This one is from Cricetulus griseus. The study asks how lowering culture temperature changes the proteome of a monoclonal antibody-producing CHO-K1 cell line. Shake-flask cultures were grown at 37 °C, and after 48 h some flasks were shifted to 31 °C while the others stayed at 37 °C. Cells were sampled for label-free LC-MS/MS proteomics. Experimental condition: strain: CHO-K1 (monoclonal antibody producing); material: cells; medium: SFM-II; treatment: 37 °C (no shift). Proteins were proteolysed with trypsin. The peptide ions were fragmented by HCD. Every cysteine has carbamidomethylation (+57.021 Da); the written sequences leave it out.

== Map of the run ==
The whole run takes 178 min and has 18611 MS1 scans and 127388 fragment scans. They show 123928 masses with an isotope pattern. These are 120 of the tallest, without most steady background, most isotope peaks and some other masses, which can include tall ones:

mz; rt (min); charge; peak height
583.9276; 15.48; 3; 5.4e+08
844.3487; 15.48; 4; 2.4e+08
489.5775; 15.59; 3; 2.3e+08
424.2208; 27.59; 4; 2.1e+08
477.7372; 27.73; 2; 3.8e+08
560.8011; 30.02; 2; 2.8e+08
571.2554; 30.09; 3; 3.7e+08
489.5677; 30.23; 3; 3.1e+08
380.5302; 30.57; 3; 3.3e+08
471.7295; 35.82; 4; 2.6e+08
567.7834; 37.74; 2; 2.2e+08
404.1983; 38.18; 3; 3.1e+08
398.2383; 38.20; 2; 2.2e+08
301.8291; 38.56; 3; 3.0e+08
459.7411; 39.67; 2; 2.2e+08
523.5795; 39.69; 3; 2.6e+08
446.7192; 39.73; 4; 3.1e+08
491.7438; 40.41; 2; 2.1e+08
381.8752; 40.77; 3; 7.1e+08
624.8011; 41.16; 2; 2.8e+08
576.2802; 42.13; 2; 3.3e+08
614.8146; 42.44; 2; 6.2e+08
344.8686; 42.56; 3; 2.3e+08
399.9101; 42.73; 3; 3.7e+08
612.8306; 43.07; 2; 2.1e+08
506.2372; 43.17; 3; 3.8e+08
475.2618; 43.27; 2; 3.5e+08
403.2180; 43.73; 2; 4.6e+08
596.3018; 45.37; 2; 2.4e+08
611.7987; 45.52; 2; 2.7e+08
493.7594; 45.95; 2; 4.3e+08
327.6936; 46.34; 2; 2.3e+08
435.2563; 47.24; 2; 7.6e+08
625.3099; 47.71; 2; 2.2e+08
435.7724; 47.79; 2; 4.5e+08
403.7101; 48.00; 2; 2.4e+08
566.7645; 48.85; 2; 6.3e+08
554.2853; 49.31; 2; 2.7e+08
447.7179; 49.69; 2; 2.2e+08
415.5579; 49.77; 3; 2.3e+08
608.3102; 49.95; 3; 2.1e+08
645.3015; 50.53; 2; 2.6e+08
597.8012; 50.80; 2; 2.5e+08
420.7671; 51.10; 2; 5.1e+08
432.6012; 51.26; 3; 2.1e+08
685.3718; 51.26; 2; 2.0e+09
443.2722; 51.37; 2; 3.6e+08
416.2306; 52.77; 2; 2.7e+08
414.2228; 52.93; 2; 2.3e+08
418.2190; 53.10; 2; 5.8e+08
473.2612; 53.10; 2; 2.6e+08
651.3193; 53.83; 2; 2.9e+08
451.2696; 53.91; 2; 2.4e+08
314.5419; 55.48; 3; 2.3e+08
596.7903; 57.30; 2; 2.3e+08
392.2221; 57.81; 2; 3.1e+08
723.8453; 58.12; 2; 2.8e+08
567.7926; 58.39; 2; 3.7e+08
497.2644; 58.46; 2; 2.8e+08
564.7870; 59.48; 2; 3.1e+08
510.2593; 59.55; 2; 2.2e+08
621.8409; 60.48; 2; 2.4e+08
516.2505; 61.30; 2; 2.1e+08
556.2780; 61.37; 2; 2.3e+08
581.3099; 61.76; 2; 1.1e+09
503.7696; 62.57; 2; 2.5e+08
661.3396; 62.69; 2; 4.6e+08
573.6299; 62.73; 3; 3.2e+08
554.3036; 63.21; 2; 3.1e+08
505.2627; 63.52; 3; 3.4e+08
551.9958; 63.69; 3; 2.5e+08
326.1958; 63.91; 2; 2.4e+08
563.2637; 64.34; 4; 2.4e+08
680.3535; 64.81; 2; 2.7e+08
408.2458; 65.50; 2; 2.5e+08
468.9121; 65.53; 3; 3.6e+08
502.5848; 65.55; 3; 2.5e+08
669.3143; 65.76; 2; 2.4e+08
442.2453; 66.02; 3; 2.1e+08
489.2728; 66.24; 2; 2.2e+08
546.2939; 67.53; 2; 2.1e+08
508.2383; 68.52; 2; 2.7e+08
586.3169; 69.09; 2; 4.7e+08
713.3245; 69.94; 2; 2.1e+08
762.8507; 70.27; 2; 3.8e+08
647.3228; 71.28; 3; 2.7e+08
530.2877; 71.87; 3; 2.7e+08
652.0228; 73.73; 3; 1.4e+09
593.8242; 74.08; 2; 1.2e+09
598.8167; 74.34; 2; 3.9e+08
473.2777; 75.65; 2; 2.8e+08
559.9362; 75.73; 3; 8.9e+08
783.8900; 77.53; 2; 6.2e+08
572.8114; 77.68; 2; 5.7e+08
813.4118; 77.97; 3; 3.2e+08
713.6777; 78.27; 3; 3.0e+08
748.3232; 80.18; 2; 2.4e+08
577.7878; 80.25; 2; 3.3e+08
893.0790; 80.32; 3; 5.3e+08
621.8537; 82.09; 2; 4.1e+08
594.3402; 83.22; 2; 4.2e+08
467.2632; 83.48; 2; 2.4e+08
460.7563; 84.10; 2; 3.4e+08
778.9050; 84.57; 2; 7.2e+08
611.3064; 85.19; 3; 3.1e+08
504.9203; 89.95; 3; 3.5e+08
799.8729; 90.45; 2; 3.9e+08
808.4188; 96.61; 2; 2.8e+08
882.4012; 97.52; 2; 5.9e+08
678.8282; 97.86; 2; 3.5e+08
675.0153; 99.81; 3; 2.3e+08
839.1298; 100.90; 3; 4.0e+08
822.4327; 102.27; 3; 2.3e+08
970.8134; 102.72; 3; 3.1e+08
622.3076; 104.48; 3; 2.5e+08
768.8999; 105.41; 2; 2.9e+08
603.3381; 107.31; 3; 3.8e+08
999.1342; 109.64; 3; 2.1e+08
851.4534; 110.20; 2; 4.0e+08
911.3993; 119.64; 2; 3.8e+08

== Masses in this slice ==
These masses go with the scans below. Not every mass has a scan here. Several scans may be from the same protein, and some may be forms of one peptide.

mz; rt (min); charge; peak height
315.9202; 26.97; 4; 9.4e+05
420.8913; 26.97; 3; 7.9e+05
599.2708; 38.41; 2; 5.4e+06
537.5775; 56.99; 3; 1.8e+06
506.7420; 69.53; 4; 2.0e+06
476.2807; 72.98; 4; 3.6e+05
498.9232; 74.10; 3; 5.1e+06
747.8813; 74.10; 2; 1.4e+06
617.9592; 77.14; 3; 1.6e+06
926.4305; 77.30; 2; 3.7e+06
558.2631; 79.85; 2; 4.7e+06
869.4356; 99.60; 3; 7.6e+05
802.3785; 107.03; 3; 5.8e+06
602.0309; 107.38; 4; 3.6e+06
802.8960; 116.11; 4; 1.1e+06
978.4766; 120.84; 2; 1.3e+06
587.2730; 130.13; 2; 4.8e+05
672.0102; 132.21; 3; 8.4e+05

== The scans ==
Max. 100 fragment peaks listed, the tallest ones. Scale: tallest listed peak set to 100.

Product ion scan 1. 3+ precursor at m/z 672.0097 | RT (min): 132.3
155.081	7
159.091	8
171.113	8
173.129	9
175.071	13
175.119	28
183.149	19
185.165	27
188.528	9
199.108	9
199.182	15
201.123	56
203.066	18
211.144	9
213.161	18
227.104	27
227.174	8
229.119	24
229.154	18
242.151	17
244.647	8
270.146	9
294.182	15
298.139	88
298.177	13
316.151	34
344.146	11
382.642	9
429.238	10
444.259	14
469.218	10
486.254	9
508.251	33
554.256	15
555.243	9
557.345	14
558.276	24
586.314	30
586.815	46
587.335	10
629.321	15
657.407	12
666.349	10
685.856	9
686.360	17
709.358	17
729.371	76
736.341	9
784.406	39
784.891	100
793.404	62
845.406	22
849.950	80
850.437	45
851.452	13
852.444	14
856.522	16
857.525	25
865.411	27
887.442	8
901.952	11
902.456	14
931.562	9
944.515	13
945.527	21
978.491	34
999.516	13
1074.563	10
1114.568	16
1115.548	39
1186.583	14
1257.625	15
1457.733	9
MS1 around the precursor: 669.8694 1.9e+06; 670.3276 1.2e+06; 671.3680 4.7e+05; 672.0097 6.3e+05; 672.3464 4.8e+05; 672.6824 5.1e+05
Match: DSLIQSLAAHLELDGFER [high, 99%]
What each peak is:
| m/z | ion |
|---|---|
| 173.129 | internal SL-CO |
| 175.071 | a2 |
| 175.119 | y1 |
| 199.182 | internal LI-CO |
| 201.123 | internal SL |
| 203.066 | b2 |
| 227.174 | internal LI |
| 229.119 | internal LD |
| 242.151 | internal IQ |
| 298.139 | b3-H2O |
| 316.151 | b3 |
| 429.238 | b4 |
| 508.251 | y4 |
| 558.276 | y9 2+ |
| 629.321 | y11 2+ |
| 666.349 | precursor-NH3 3+ |
| 685.856 | y12 2+ |
| 729.371 | y13 2+ |
| 784.406 | y14-H2O 2+ |
| 784.891 | y14-NH3 2+ |
| 793.404 | y14 2+ |
| 849.950 | y15 2+ |
| 865.411 | y7 |
| 978.491 | y8 |
| 1115.548 | y9 |
| 1186.583 | y10 |
| 1257.625 | y11 |
| 1457.733 | y13 |

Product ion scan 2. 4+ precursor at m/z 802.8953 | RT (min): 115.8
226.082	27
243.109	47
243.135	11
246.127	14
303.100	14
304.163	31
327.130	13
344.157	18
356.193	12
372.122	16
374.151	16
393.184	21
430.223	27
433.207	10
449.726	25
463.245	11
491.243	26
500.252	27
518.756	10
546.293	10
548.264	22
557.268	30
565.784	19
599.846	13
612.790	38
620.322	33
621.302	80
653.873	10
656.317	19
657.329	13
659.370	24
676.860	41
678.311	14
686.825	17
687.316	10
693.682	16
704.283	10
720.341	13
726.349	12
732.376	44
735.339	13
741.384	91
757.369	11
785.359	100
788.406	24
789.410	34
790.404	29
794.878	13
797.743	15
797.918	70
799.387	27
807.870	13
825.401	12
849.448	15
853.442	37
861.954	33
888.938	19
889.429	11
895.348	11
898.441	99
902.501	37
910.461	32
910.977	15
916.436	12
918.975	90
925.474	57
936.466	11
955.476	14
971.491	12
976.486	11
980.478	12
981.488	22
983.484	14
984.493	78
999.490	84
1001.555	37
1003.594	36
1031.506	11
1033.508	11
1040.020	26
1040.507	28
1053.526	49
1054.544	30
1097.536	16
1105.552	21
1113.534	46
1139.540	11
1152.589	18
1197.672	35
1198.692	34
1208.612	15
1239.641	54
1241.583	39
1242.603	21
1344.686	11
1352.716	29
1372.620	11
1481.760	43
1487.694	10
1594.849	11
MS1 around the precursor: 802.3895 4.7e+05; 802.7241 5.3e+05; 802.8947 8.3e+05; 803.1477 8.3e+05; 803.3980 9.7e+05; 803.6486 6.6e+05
Match: CLRPEELTNQMNQIEISVQHELLEER [high, 99%]
What each peak is:
| m/z | ion |
|---|---|
| 243.109 | internal NQ |
| 243.135 | internal EL |
| 246.127 | a2 |
| 304.163 | y2 |
| 344.157 | internal TNQ |
| 356.193 | internal NQI |
| 374.151 | internal NQM |
| 393.184 | b6 2+ |
| 430.223 | b3 |
| 433.207 | y3 |
| 449.726 | b7 2+ |
| 463.245 | y7 2+ |
| 491.243 | b8-H2O 2+ |
| 500.252 | b8 2+ |
| 518.756 | y8-NH3 2+ |
| 546.293 | y4 |
| 548.264 | b9-H2O 2+ |
| 557.268 | b9 2+ |
| 612.790 | b10-NH3 2+ |
| 620.322 | y10 2+ |
| 621.302 | b10 2+ |
| 656.317 | b5 |
| 659.370 | y5 |
| 676.860 | y11 2+ |
| 678.311 | b11-NH3 2+ |
| 686.825 | b11 2+ |
| 732.376 | y12-H2O 2+ |
| 735.339 | b12-NH3 2+ |
| 741.384 | y12 2+ |
| 757.369 | a6 |
| 785.359 | b6 |
| 788.406 | y6 |
| 789.410 | y13-NH3 2+ |
| 797.918 | y13 2+ |
| 807.870 | b13 2+ |
| 853.442 | y14-NH3 2+ |
| 861.954 | y14 2+ |
| 898.441 | b7 |
| 910.461 | y15-NH3 2+ |
| 918.975 | y15 2+ |
| 925.474 | y7 |
| 971.491 | a8 |
| 976.486 | b16-H2O 2+ |
| 981.488 | b8-H2O |
| 984.493 | y16 2+ |
| 999.490 | b8 |
| 1040.020 | y17-NH3 2+ |
| 1053.526 | y8 |
| 1105.552 | y18 2+ |
| 1113.534 | b9 |
| 1152.589 | y9 |
| 1239.641 | y10 |
| 1241.583 | b10 |
| 1352.716 | y11 |
| 1372.620 | b11 |
| 1481.760 | y12 |
| 1594.849 | y13 |

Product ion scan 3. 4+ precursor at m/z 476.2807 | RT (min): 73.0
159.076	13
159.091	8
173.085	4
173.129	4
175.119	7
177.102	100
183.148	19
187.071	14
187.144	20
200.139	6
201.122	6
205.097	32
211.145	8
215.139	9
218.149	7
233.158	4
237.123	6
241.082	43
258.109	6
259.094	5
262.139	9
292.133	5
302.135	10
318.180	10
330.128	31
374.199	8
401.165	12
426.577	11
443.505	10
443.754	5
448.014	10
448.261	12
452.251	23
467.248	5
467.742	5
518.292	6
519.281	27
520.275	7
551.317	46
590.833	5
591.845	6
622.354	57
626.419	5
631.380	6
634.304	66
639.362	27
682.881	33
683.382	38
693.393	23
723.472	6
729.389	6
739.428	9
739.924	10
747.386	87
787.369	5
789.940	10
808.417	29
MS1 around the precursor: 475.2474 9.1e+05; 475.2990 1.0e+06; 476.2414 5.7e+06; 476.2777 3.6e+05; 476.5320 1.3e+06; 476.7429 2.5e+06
Match: LPLTISPVARPQGHIFR [fairly high, 90%]
What each peak is:
| m/z | ion |
|---|---|
| 175.119 | y1 |
| 183.148 | a2 |
| 211.145 | b2 |
| 426.577 | y11 3+ |
| 448.014 | y16 4+ |
| 448.261 | y16 4+ isotope |
| 590.833 | y10 2+ |
| 639.362 | y11 2+ |
| 682.881 | y12 2+ |
| 683.382 | y12 2+ isotope |
| 739.428 | y13 2+ |
| 739.924 | y13 2+ isotope |
| 789.940 | y14 2+ |

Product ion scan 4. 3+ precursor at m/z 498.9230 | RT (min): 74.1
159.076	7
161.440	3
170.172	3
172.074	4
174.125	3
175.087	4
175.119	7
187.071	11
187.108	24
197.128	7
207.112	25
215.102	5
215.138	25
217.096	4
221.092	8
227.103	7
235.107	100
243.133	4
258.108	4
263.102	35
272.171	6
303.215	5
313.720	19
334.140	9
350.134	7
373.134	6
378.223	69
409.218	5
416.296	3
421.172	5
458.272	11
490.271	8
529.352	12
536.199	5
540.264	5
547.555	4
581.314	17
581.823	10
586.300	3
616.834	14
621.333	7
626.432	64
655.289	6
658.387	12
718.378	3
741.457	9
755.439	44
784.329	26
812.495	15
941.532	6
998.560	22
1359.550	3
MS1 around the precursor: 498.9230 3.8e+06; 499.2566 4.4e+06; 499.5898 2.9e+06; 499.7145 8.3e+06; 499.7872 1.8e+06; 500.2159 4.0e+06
Match: DFAYGEADPLIRK [high, 99%]
What each peak is:
| m/z | ion |
|---|---|
| 159.076 | internal GE-CO |
| 187.071 | internal GE |
| 221.092 | internal YG |
| 235.107 | a2 |
| 258.108 | internal GEA |
| 263.102 | b2 |
| 303.215 | y2 |
| 313.720 | y5 2+ |
| 334.140 | b3 |
| 350.134 | internal YGE |
| 373.134 | internal GEAD |
| 416.296 | y3 |
| 421.172 | internal AYGE |
| 581.314 | y10 2+ |
| 616.834 | y11 2+ |
| 626.432 | y5 |
| 741.457 | y6 |
| 812.495 | y7 |
| 941.532 | y8 |
| 998.560 | y9 |

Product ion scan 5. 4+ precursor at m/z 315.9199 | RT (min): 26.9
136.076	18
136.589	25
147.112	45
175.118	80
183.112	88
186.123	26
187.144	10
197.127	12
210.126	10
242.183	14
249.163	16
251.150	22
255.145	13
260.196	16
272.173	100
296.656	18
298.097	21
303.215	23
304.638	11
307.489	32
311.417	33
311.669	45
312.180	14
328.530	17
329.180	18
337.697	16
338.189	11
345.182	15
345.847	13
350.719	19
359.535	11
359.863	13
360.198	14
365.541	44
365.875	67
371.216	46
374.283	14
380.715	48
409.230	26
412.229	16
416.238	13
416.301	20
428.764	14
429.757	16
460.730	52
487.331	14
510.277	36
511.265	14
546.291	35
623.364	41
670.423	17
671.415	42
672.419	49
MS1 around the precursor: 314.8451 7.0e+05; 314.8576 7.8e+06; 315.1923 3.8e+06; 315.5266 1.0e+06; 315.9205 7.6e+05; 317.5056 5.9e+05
Match: QVLCHLTHPR [high, 99%]
What each peak is:
| m/z | ion |
|---|---|
| 136.589 | y2 2+ |
| 175.118 | y1 |
| 210.126 | b2-H2O |
| 255.145 | y2-NH3 |
| 272.173 | y2 |
| 307.489 | y7 3+ |
| 311.417 | precursor-H2O 4+ |
| 311.669 | precursor-NH3 4+ |
| 312.180 | y5 2+ |
| 345.182 | y8 3+ |
| 380.715 | y6 2+ |
| 409.230 | y3 |
| 460.730 | y7 2+ |
| 510.277 | y4 |
| 623.364 | y5 |

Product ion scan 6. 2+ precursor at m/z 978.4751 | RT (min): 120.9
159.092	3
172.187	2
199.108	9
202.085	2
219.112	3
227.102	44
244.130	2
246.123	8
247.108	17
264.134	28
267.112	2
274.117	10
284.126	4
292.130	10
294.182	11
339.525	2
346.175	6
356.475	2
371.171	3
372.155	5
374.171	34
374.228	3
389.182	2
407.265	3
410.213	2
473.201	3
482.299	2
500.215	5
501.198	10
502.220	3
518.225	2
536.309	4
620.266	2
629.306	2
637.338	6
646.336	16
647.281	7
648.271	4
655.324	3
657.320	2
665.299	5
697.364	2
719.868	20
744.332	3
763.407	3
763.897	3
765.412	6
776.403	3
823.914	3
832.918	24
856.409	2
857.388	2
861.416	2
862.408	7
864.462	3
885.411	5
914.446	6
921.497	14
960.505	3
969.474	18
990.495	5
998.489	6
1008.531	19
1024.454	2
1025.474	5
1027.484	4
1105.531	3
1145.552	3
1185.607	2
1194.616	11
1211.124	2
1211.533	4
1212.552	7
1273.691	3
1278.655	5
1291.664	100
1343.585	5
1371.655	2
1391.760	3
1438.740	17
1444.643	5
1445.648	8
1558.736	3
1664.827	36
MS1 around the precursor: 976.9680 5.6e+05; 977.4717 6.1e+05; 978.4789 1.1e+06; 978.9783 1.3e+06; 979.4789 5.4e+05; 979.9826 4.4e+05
Match: QYPEFPWSGVQTEIFK [high, 99%]
What each peak is:
| m/z | ion |
|---|---|
| 159.092 | Imm-W |
| 199.108 | internal PE-CO |
| 227.102 | internal PE |
| 244.130 | internal SGV |
| 264.134 | a2 |
| 274.117 | b2-H2O |
| 292.130 | b2 |
| 294.182 | y2 |
| 371.171 | b3-H2O |
| 372.155 | b3-NH3 |
| 374.171 | internal PEF |
| 389.182 | b3 |
| 407.265 | y3 |
| 500.215 | b4-H2O |
| 501.198 | b4-NH3 |
| 518.225 | b4 |
| 536.309 | y4 |
| 637.338 | y11-H2O 2+ |
| 646.336 | y11 2+ |
| 647.281 | b5-H2O |
| 648.271 | b5-NH3 |
| 655.324 | internal PWSGVQ |
| 665.299 | b5 |
| 719.868 | y12 2+ |
| 744.332 | b6-H2O |
| 765.412 | y6 |
| 823.914 | y14-H2O 2+ |
| 832.918 | y14 2+ |
| 914.446 | y15 2+ |
| 921.497 | y8 |
| 969.474 | precursor-H2O 2+ |
| 1008.531 | y9 |
| 1194.616 | y10 |
| 1291.664 | y11 |
| 1438.740 | y12 |
| 1664.827 | y14 |

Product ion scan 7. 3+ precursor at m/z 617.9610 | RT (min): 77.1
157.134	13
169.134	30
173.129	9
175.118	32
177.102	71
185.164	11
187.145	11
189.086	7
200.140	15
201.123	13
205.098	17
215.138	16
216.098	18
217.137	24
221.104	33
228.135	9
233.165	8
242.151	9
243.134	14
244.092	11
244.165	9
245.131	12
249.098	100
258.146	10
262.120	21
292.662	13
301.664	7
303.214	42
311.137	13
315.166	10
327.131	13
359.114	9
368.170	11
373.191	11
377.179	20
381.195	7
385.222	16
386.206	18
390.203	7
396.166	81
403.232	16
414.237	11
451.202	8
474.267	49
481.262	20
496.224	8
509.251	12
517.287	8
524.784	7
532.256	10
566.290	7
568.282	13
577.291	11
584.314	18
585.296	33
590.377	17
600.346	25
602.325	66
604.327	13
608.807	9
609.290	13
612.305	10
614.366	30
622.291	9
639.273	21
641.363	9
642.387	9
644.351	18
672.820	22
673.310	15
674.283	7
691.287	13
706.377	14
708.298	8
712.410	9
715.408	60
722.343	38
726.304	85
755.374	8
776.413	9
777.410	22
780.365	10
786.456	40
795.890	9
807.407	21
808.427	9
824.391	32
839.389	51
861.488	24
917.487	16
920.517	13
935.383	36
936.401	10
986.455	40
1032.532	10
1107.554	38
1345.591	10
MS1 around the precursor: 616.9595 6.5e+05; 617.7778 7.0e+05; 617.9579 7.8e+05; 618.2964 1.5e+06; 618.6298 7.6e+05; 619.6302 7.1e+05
Match: LMQGFNEDMAIQAQQK [high, 99%]
What each peak is:
| m/z | ion |
|---|---|
| 217.137 | a2 |
| 245.131 | b2 |
| 258.146 | y2-NH3 |
| 301.664 | y5 2+ |
| 373.191 | b3 |
| 385.222 | y3-H2O |
| 386.206 | y3-NH3 |
| 403.232 | y3 |
| 474.267 | y4 |
| 577.291 | b5 |
| 585.296 | y5-NH3 |
| 602.325 | y5 |
| 673.310 | b6-H2O |
| 715.408 | y6 |
| 786.456 | y7 |
| 917.487 | y8 |
| 935.383 | b8 |
| 1032.532 | y9 |

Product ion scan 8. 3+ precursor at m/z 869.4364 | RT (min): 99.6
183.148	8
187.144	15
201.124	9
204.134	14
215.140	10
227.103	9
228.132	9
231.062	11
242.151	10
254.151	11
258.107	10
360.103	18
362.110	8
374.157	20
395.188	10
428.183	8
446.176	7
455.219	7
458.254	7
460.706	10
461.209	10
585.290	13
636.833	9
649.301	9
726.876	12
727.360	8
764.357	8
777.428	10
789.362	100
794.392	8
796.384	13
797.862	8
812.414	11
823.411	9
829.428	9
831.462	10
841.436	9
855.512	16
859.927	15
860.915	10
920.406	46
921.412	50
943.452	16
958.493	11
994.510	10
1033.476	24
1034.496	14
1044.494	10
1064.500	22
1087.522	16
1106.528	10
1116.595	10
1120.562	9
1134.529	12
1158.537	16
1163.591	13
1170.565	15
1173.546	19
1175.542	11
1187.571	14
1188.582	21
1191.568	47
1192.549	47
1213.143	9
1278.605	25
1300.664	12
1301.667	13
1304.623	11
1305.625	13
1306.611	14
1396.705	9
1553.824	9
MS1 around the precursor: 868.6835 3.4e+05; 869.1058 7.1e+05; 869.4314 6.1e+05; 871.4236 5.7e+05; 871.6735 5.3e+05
Match: LKTDIEEQETLLGTIMPEEESAK isolated at M+2 [fairly high, 90%]
What each peak is:
| m/z | ion |
|---|---|
| 201.124 | y2-NH3 |
| 395.188 | y7 2+ |
| 458.254 | b4 |
| 460.706 | y8 2+ |
| 461.209 | y8 2+ isotope |
| 585.290 | b10-H2O 2+ |
| 726.876 | b13-H2O 2+ |
| 789.362 | y7 |
| 812.414 | b7-NH3 |
| 829.428 | b7 |
| 920.406 | y8 |
| 921.412 | y8 isotope |
| 1033.476 | y9 |
| 1134.529 | y10 |
| 1170.565 | b10-NH3 |
| 1173.546 | y11-H2O |
| 1187.571 | b10 |
| 1188.582 | b10 isotope |
| 1191.568 | y11 |
| 1300.664 | b11 |
| 1301.667 | b11 isotope |
| 1304.623 | y12 |
| 1305.625 | y12 isotope |
| 1396.705 | b12-NH3 |
| 1553.824 | b14-H2O |

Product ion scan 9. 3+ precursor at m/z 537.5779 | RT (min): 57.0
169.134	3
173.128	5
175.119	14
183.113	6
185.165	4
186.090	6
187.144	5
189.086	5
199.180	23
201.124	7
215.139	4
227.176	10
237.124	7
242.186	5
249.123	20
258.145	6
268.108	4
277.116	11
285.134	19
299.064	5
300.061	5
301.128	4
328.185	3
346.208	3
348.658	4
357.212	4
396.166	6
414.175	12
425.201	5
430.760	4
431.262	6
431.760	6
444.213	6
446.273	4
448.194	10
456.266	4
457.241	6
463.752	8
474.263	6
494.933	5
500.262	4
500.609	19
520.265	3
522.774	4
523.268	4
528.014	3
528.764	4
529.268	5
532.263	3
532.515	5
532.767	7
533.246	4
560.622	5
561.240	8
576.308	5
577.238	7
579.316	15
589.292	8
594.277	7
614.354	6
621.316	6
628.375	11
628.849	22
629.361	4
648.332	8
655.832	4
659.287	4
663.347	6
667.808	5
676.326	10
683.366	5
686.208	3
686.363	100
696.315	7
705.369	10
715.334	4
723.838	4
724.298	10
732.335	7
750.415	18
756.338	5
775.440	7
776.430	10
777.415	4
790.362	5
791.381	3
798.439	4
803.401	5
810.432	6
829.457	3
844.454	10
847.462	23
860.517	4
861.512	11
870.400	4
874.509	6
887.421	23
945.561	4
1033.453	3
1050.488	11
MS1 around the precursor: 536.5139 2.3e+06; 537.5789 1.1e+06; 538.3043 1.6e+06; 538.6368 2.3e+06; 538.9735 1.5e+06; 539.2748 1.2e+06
Match: FEFHYPNSDQAQK [high, 99%]
What each peak is:
| m/z | ion |
|---|---|
| 249.123 | a2 |
| 258.145 | y2-NH3 |
| 277.116 | b2 |
| 346.208 | y3 |
| 396.166 | internal EFH-H2O |
| 414.175 | internal EFH |
| 444.213 | y8 2+ |
| 448.194 | internal FHY |
| 457.241 | y4-NH3 |
| 474.263 | y4 |
| 533.246 | a4 |
| 561.240 | b4 |
| 577.238 | internal EFHY |
| 589.292 | y5 |
| 594.277 | y10 2+ |
| 659.287 | y6-NH3 |
| 667.808 | y11 2+ |
| 676.326 | y6 |
| 696.315 | a5 |
| 724.298 | b5 |
| 732.335 | y12 2+ |
| 790.362 | y7 |
| 870.400 | y8-NH3 |
| 887.421 | y8 |
| 1033.453 | y9-NH3 |
| 1050.488 | y9 |

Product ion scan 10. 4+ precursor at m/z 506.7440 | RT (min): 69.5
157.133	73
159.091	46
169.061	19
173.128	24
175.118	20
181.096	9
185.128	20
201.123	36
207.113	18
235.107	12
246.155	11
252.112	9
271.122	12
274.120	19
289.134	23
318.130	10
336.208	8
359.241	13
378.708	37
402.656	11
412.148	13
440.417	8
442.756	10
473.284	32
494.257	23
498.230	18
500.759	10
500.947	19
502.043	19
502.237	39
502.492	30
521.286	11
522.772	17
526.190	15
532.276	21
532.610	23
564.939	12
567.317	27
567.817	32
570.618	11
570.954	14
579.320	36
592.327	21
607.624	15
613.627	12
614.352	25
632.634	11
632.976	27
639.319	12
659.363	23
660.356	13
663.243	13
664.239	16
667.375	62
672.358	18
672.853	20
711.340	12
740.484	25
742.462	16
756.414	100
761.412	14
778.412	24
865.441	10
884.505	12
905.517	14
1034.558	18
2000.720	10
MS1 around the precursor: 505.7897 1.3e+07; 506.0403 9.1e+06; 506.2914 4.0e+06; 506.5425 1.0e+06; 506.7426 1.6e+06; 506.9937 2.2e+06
Match: QGEDNHWICKPWNLAR [high, 99%]
What each peak is:
| m/z | ion |
|---|---|
| 157.133 | internal LA-CO |
| 159.091 | Imm-W |
| 169.061 | b2-NH3 |
| 175.118 | y1 |
| 185.128 | internal LA |
| 246.155 | y2 |
| 274.120 | internal IC |
| 289.134 | internal CK |
| 359.241 | y3 |
| 378.708 | y6 2+ |
| 412.148 | b4-H2O |
| 442.756 | y7 2+ |
| 473.284 | y4 |
| 494.257 | y11 3+ |
| 502.237 | precursor-H2O 4+ |
| 502.492 | precursor-NH3 4+ |
| 522.772 | y8 2+ |
| 526.190 | b5-H2O |
| 532.276 | y12 3+ |
| 532.610 | y12 3+ isotope |
| 570.618 | y13 3+ |
| 570.954 | y13 3+ isotope |
| 579.320 | y9 2+ |
| 613.627 | y14 3+ |
| 632.634 | y15 3+ |
| 659.363 | y5 |
| 663.243 | b6-H2O |
| 664.239 | b6-NH3 |
| 672.358 | y10 2+ |
| 756.414 | y6 |
| 884.505 | y7 |

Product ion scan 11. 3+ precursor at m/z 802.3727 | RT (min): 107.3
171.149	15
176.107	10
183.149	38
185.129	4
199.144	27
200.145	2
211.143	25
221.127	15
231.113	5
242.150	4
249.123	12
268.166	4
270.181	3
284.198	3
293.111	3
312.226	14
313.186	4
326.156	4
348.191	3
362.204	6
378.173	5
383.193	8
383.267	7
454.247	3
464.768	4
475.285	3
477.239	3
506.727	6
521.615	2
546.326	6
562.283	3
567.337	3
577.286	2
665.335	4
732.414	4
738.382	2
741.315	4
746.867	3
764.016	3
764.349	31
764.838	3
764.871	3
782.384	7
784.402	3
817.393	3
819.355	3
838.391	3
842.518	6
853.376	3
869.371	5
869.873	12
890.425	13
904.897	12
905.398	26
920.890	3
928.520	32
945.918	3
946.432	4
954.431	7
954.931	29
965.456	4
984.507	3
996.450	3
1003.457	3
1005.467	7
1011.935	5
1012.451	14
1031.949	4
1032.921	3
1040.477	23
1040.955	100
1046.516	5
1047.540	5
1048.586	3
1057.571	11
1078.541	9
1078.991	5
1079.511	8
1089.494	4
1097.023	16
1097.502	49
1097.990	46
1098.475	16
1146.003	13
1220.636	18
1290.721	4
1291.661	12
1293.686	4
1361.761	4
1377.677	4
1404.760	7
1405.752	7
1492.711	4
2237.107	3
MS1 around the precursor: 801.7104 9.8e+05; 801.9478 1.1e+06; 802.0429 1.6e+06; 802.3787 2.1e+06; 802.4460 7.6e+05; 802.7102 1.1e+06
Match: FTFTESEADADILYHFSHFK [fairly high, 90%]
What each peak is:
| m/z | ion |
|---|---|
| 221.127 | a2 |
| 231.113 | b2-H2O |
| 249.123 | b2 |
| 378.173 | b3-H2O |
| 665.335 | y5 |
| 746.867 | y12 2+ |
| 782.384 | y13 2+ |
| 784.402 | y6-H2O |
| 838.391 | y14-NH3 2+ |
| 890.425 | y15 2+ |
| 945.918 | y16-H2O 2+ |
| 946.432 | y16-NH3 2+ |
| 954.931 | y16 2+ |
| 965.456 | y7 |
| 996.450 | y17-H2O 2+ |
| 1005.467 | y17 2+ |
| 1078.541 | y8 |
| 1078.991 | y18 2+ |
| 1377.677 | y11 |
| 1492.711 | y12 |

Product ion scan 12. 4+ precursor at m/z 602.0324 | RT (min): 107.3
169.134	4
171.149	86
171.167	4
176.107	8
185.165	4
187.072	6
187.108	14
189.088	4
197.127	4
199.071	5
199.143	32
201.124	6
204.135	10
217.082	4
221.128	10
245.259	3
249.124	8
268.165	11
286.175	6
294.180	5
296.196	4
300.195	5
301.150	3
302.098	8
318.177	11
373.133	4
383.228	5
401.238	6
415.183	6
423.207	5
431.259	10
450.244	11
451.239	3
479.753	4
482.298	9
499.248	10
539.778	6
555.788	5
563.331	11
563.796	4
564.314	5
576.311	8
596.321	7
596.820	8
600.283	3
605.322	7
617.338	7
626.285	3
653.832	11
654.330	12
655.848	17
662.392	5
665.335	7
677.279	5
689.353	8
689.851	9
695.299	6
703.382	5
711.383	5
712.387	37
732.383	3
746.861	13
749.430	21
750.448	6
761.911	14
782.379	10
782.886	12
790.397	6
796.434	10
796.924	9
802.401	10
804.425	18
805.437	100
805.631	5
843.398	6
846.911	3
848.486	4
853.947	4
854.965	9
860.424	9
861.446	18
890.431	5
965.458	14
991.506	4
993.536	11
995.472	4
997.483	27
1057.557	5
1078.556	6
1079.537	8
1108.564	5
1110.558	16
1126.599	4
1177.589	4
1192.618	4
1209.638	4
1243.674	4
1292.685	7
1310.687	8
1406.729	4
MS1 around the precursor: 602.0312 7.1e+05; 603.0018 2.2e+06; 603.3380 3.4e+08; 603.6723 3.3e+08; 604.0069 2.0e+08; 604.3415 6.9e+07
The same neutral mass as scan 11, in a different charge state and at about the same time. Shared peaks include that scan's b2, y5, y7, y8, y12 2+, y13 2+ and y15 2+.
Match: FTFTESEADADILYHFSHFK [fairly high, 90%]
What each peak is:
| m/z | ion |
|---|---|
| 221.128 | a2 |
| 249.124 | b2 |
| 294.180 | y2 |
| 539.778 | y8 2+ |
| 596.321 | y9 2+ |
| 596.820 | y9 2+ isotope |
| 626.285 | b5 |
| 653.832 | y10 2+ |
| 654.330 | y10 2+ isotope |
| 665.335 | y5 |
| 689.353 | y11 2+ |
| 689.851 | y11 2+ isotope |
| 695.299 | b6-H2O |
| 746.861 | y12 2+ |
| 782.379 | y13 2+ |
| 782.886 | y13 2+ isotope |
| 802.401 | y6 |
| 846.911 | y14 2+ |
| 890.431 | y15 2+ |
| 965.458 | y7 |
| 1078.556 | y8 |

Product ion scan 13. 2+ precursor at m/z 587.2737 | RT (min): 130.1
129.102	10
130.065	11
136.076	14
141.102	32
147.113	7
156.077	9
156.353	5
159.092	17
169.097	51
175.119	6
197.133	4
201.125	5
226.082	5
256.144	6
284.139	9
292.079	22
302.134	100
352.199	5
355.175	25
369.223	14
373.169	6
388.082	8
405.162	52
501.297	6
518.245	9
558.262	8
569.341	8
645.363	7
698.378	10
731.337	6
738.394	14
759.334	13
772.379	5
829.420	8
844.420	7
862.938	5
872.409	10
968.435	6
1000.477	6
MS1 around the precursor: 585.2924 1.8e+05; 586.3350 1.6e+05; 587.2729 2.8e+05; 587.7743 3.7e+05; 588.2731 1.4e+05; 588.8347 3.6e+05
Match: CMLLPWAPAD [high, 99%]
What each peak is:
| m/z | ion |
|---|---|
| 159.092 | Imm-W |
| 292.079 | b2 |
| 302.134 | y3 |
| 355.175 | internal PWA |
| 373.169 | y4 |
| 405.162 | b3 |
| 518.245 | b4 |
| 844.420 | a7 |
| 872.409 | b7 |

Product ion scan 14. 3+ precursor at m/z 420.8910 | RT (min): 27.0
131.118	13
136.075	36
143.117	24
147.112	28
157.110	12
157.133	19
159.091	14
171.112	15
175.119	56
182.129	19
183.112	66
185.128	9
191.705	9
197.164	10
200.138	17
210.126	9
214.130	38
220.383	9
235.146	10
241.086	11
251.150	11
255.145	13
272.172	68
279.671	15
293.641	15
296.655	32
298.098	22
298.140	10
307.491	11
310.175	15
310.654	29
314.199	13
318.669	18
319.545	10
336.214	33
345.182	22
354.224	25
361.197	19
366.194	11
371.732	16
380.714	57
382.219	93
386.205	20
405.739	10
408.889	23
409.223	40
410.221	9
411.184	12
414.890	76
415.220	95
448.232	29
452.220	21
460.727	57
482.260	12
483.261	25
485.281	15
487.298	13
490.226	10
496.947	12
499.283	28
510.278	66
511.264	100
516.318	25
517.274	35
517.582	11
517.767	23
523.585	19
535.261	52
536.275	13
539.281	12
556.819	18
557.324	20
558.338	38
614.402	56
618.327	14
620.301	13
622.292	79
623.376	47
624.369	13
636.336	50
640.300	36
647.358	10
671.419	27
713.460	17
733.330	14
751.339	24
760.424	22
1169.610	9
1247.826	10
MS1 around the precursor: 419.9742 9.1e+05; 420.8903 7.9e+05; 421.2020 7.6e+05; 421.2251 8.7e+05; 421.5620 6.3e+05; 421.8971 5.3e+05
The same neutral mass as scan 5, at another charge and at about the same time. The peaks in common include scan 5's y1, y2, y3, y4, y6 2+, y7 2+, y7 3+ and y8 3+.
Match: QVLCHLTHPR [high, 99%]
What each peak is:
| m/z | ion |
|---|---|
| 175.119 | y1 |
| 200.138 | a2 |
| 210.126 | b2-H2O |
| 255.145 | y2-NH3 |
| 272.172 | y2 |
| 307.491 | y7 3+ |
| 310.654 | b5-H2O 2+ |
| 345.182 | y8 3+ |
| 380.714 | y6 2+ |
| 409.223 | y3 |
| 411.184 | internal LCH |
| 414.890 | precursor-H2O 3+ |
| 415.220 | precursor-NH3 3+ |
| 452.220 | y7-NH3 2+ |
| 460.727 | y7 2+ |
| 510.278 | y4 |
| 517.274 | y8 2+ |
| 535.261 | b9-NH3 2+ |
| 620.301 | b5-H2O |
| 760.424 | y6 |

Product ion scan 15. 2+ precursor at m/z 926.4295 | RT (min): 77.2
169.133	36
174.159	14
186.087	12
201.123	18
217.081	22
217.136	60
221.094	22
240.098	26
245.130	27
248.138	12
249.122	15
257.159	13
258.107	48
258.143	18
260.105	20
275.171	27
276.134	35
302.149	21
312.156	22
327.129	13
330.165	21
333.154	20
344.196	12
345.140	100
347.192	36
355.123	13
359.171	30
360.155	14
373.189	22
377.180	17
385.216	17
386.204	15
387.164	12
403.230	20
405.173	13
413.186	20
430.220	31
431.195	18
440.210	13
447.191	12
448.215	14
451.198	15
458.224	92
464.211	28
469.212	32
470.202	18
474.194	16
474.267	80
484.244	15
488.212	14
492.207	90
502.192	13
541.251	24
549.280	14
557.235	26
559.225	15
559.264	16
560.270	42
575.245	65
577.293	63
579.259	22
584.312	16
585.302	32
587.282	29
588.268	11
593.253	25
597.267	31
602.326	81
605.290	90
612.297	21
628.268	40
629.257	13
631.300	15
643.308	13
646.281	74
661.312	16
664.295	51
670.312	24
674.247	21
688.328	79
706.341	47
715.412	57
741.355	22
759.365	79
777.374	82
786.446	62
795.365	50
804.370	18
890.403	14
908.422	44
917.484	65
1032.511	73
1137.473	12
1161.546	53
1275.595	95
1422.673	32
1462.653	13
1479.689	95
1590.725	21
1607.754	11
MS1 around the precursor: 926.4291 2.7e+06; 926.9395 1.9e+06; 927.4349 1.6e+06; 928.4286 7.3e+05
The same neutral mass as scan 7, in a different charge state and at about the same time. Shared peaks include scan 7's b3, y3, y4, y5, y6, y7, y8 and y9.
Match: LMQGFNEDMAIQAQQK [fairly high, 90%]
What each peak is:
| m/z | ion |
|---|---|
| 217.136 | a2 |
| 245.130 | b2 |
| 257.159 | y2-H2O |
| 258.143 | y2-NH3 |
| 275.171 | y2 |
| 333.154 | internal QGF |
| 373.189 | b3 |
| 385.216 | y3-H2O |
| 386.204 | y3-NH3 |
| 403.230 | y3 |
| 413.186 | b4-NH3 |
| 430.220 | b4 |
| 431.195 | internal DMAI |
| 474.267 | y4 |
| 559.264 | b5-H2O |
| 585.302 | y5-NH3 |
| 602.326 | y5 |
| 715.412 | y6 |
| 786.446 | y7 |
| 795.365 | y14-H2O 2+ |
| 804.370 | y14 2+ |
| 917.484 | y8 |
| 1032.511 | y9 |
| 1137.473 | b10 |
| 1161.546 | y10 |
| 1275.595 | y11 |
| 1422.673 | y12 |
| 1462.653 | y13-NH3 |
| 1479.689 | y13 |
| 1590.725 | y14-NH3 |
| 1607.754 | y14 |

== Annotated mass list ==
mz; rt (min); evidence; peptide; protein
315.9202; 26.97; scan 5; QVLCHLTHPR; Ttll12
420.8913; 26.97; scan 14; QVLCHLTHPR; Ttll12
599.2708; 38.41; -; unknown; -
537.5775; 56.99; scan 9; FEFHYPNSDQAQK; Cc2d1b
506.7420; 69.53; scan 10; QGEDNHWICKPWNLAR; Ttll12
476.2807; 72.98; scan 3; LPLTISPVARPQGHIFR; Ttll12
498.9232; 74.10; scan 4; DFAYGEADPLIRK; Ttll12
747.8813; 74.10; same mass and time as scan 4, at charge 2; DFAYGEADPLIRK; Ttll12
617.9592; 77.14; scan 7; LMQGFNEDMAIQAQQK; Hat1
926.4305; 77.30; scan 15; LMQGFNEDMAIQAQQK; Hat1
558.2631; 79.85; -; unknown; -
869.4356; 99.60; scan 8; LKTDIEEQETLLGTIMPEEESAK isolated at M+2; Rad50
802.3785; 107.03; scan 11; FTFTESEADADILYHFSHFK; Ttll12
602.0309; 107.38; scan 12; FTFTESEADADILYHFSHFK; Ttll12
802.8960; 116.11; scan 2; CLRPEELTNQMNQIEISVQHELLEER; Hat1
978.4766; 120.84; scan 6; QYPEFPWSGVQTEIFK; Ttll12
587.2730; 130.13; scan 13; CMLLPWAPAD; Ttll12
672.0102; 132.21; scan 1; DSLIQSLAAHLELDGFER; Rad50

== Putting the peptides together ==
- Scans 1 and 8: 2 peptides of DNA repair protein RAD50 (Rad50, A0A9J7GEE0). These scans cover residues 368-385 and 764-786 of its 1312 residues.
- Scans 2, 7 and 15: 2 peptides of Histone acetyltransferase type B catalytic subunit (Hat1, A0A8C2LIU2). These scans cover residues 305-320 and 376-401 of its 419 residues.
- Scans 3, 4, 5, 6, 10, 11, 12, 13 and 14: 7 peptides of Tubulin tyrosine ligase-like family, member 12 (Ttll12, G3HXU0). These scans cover residues 252-274, 301-317, 324-353, 421-436 and 549-564 of its 655 residues.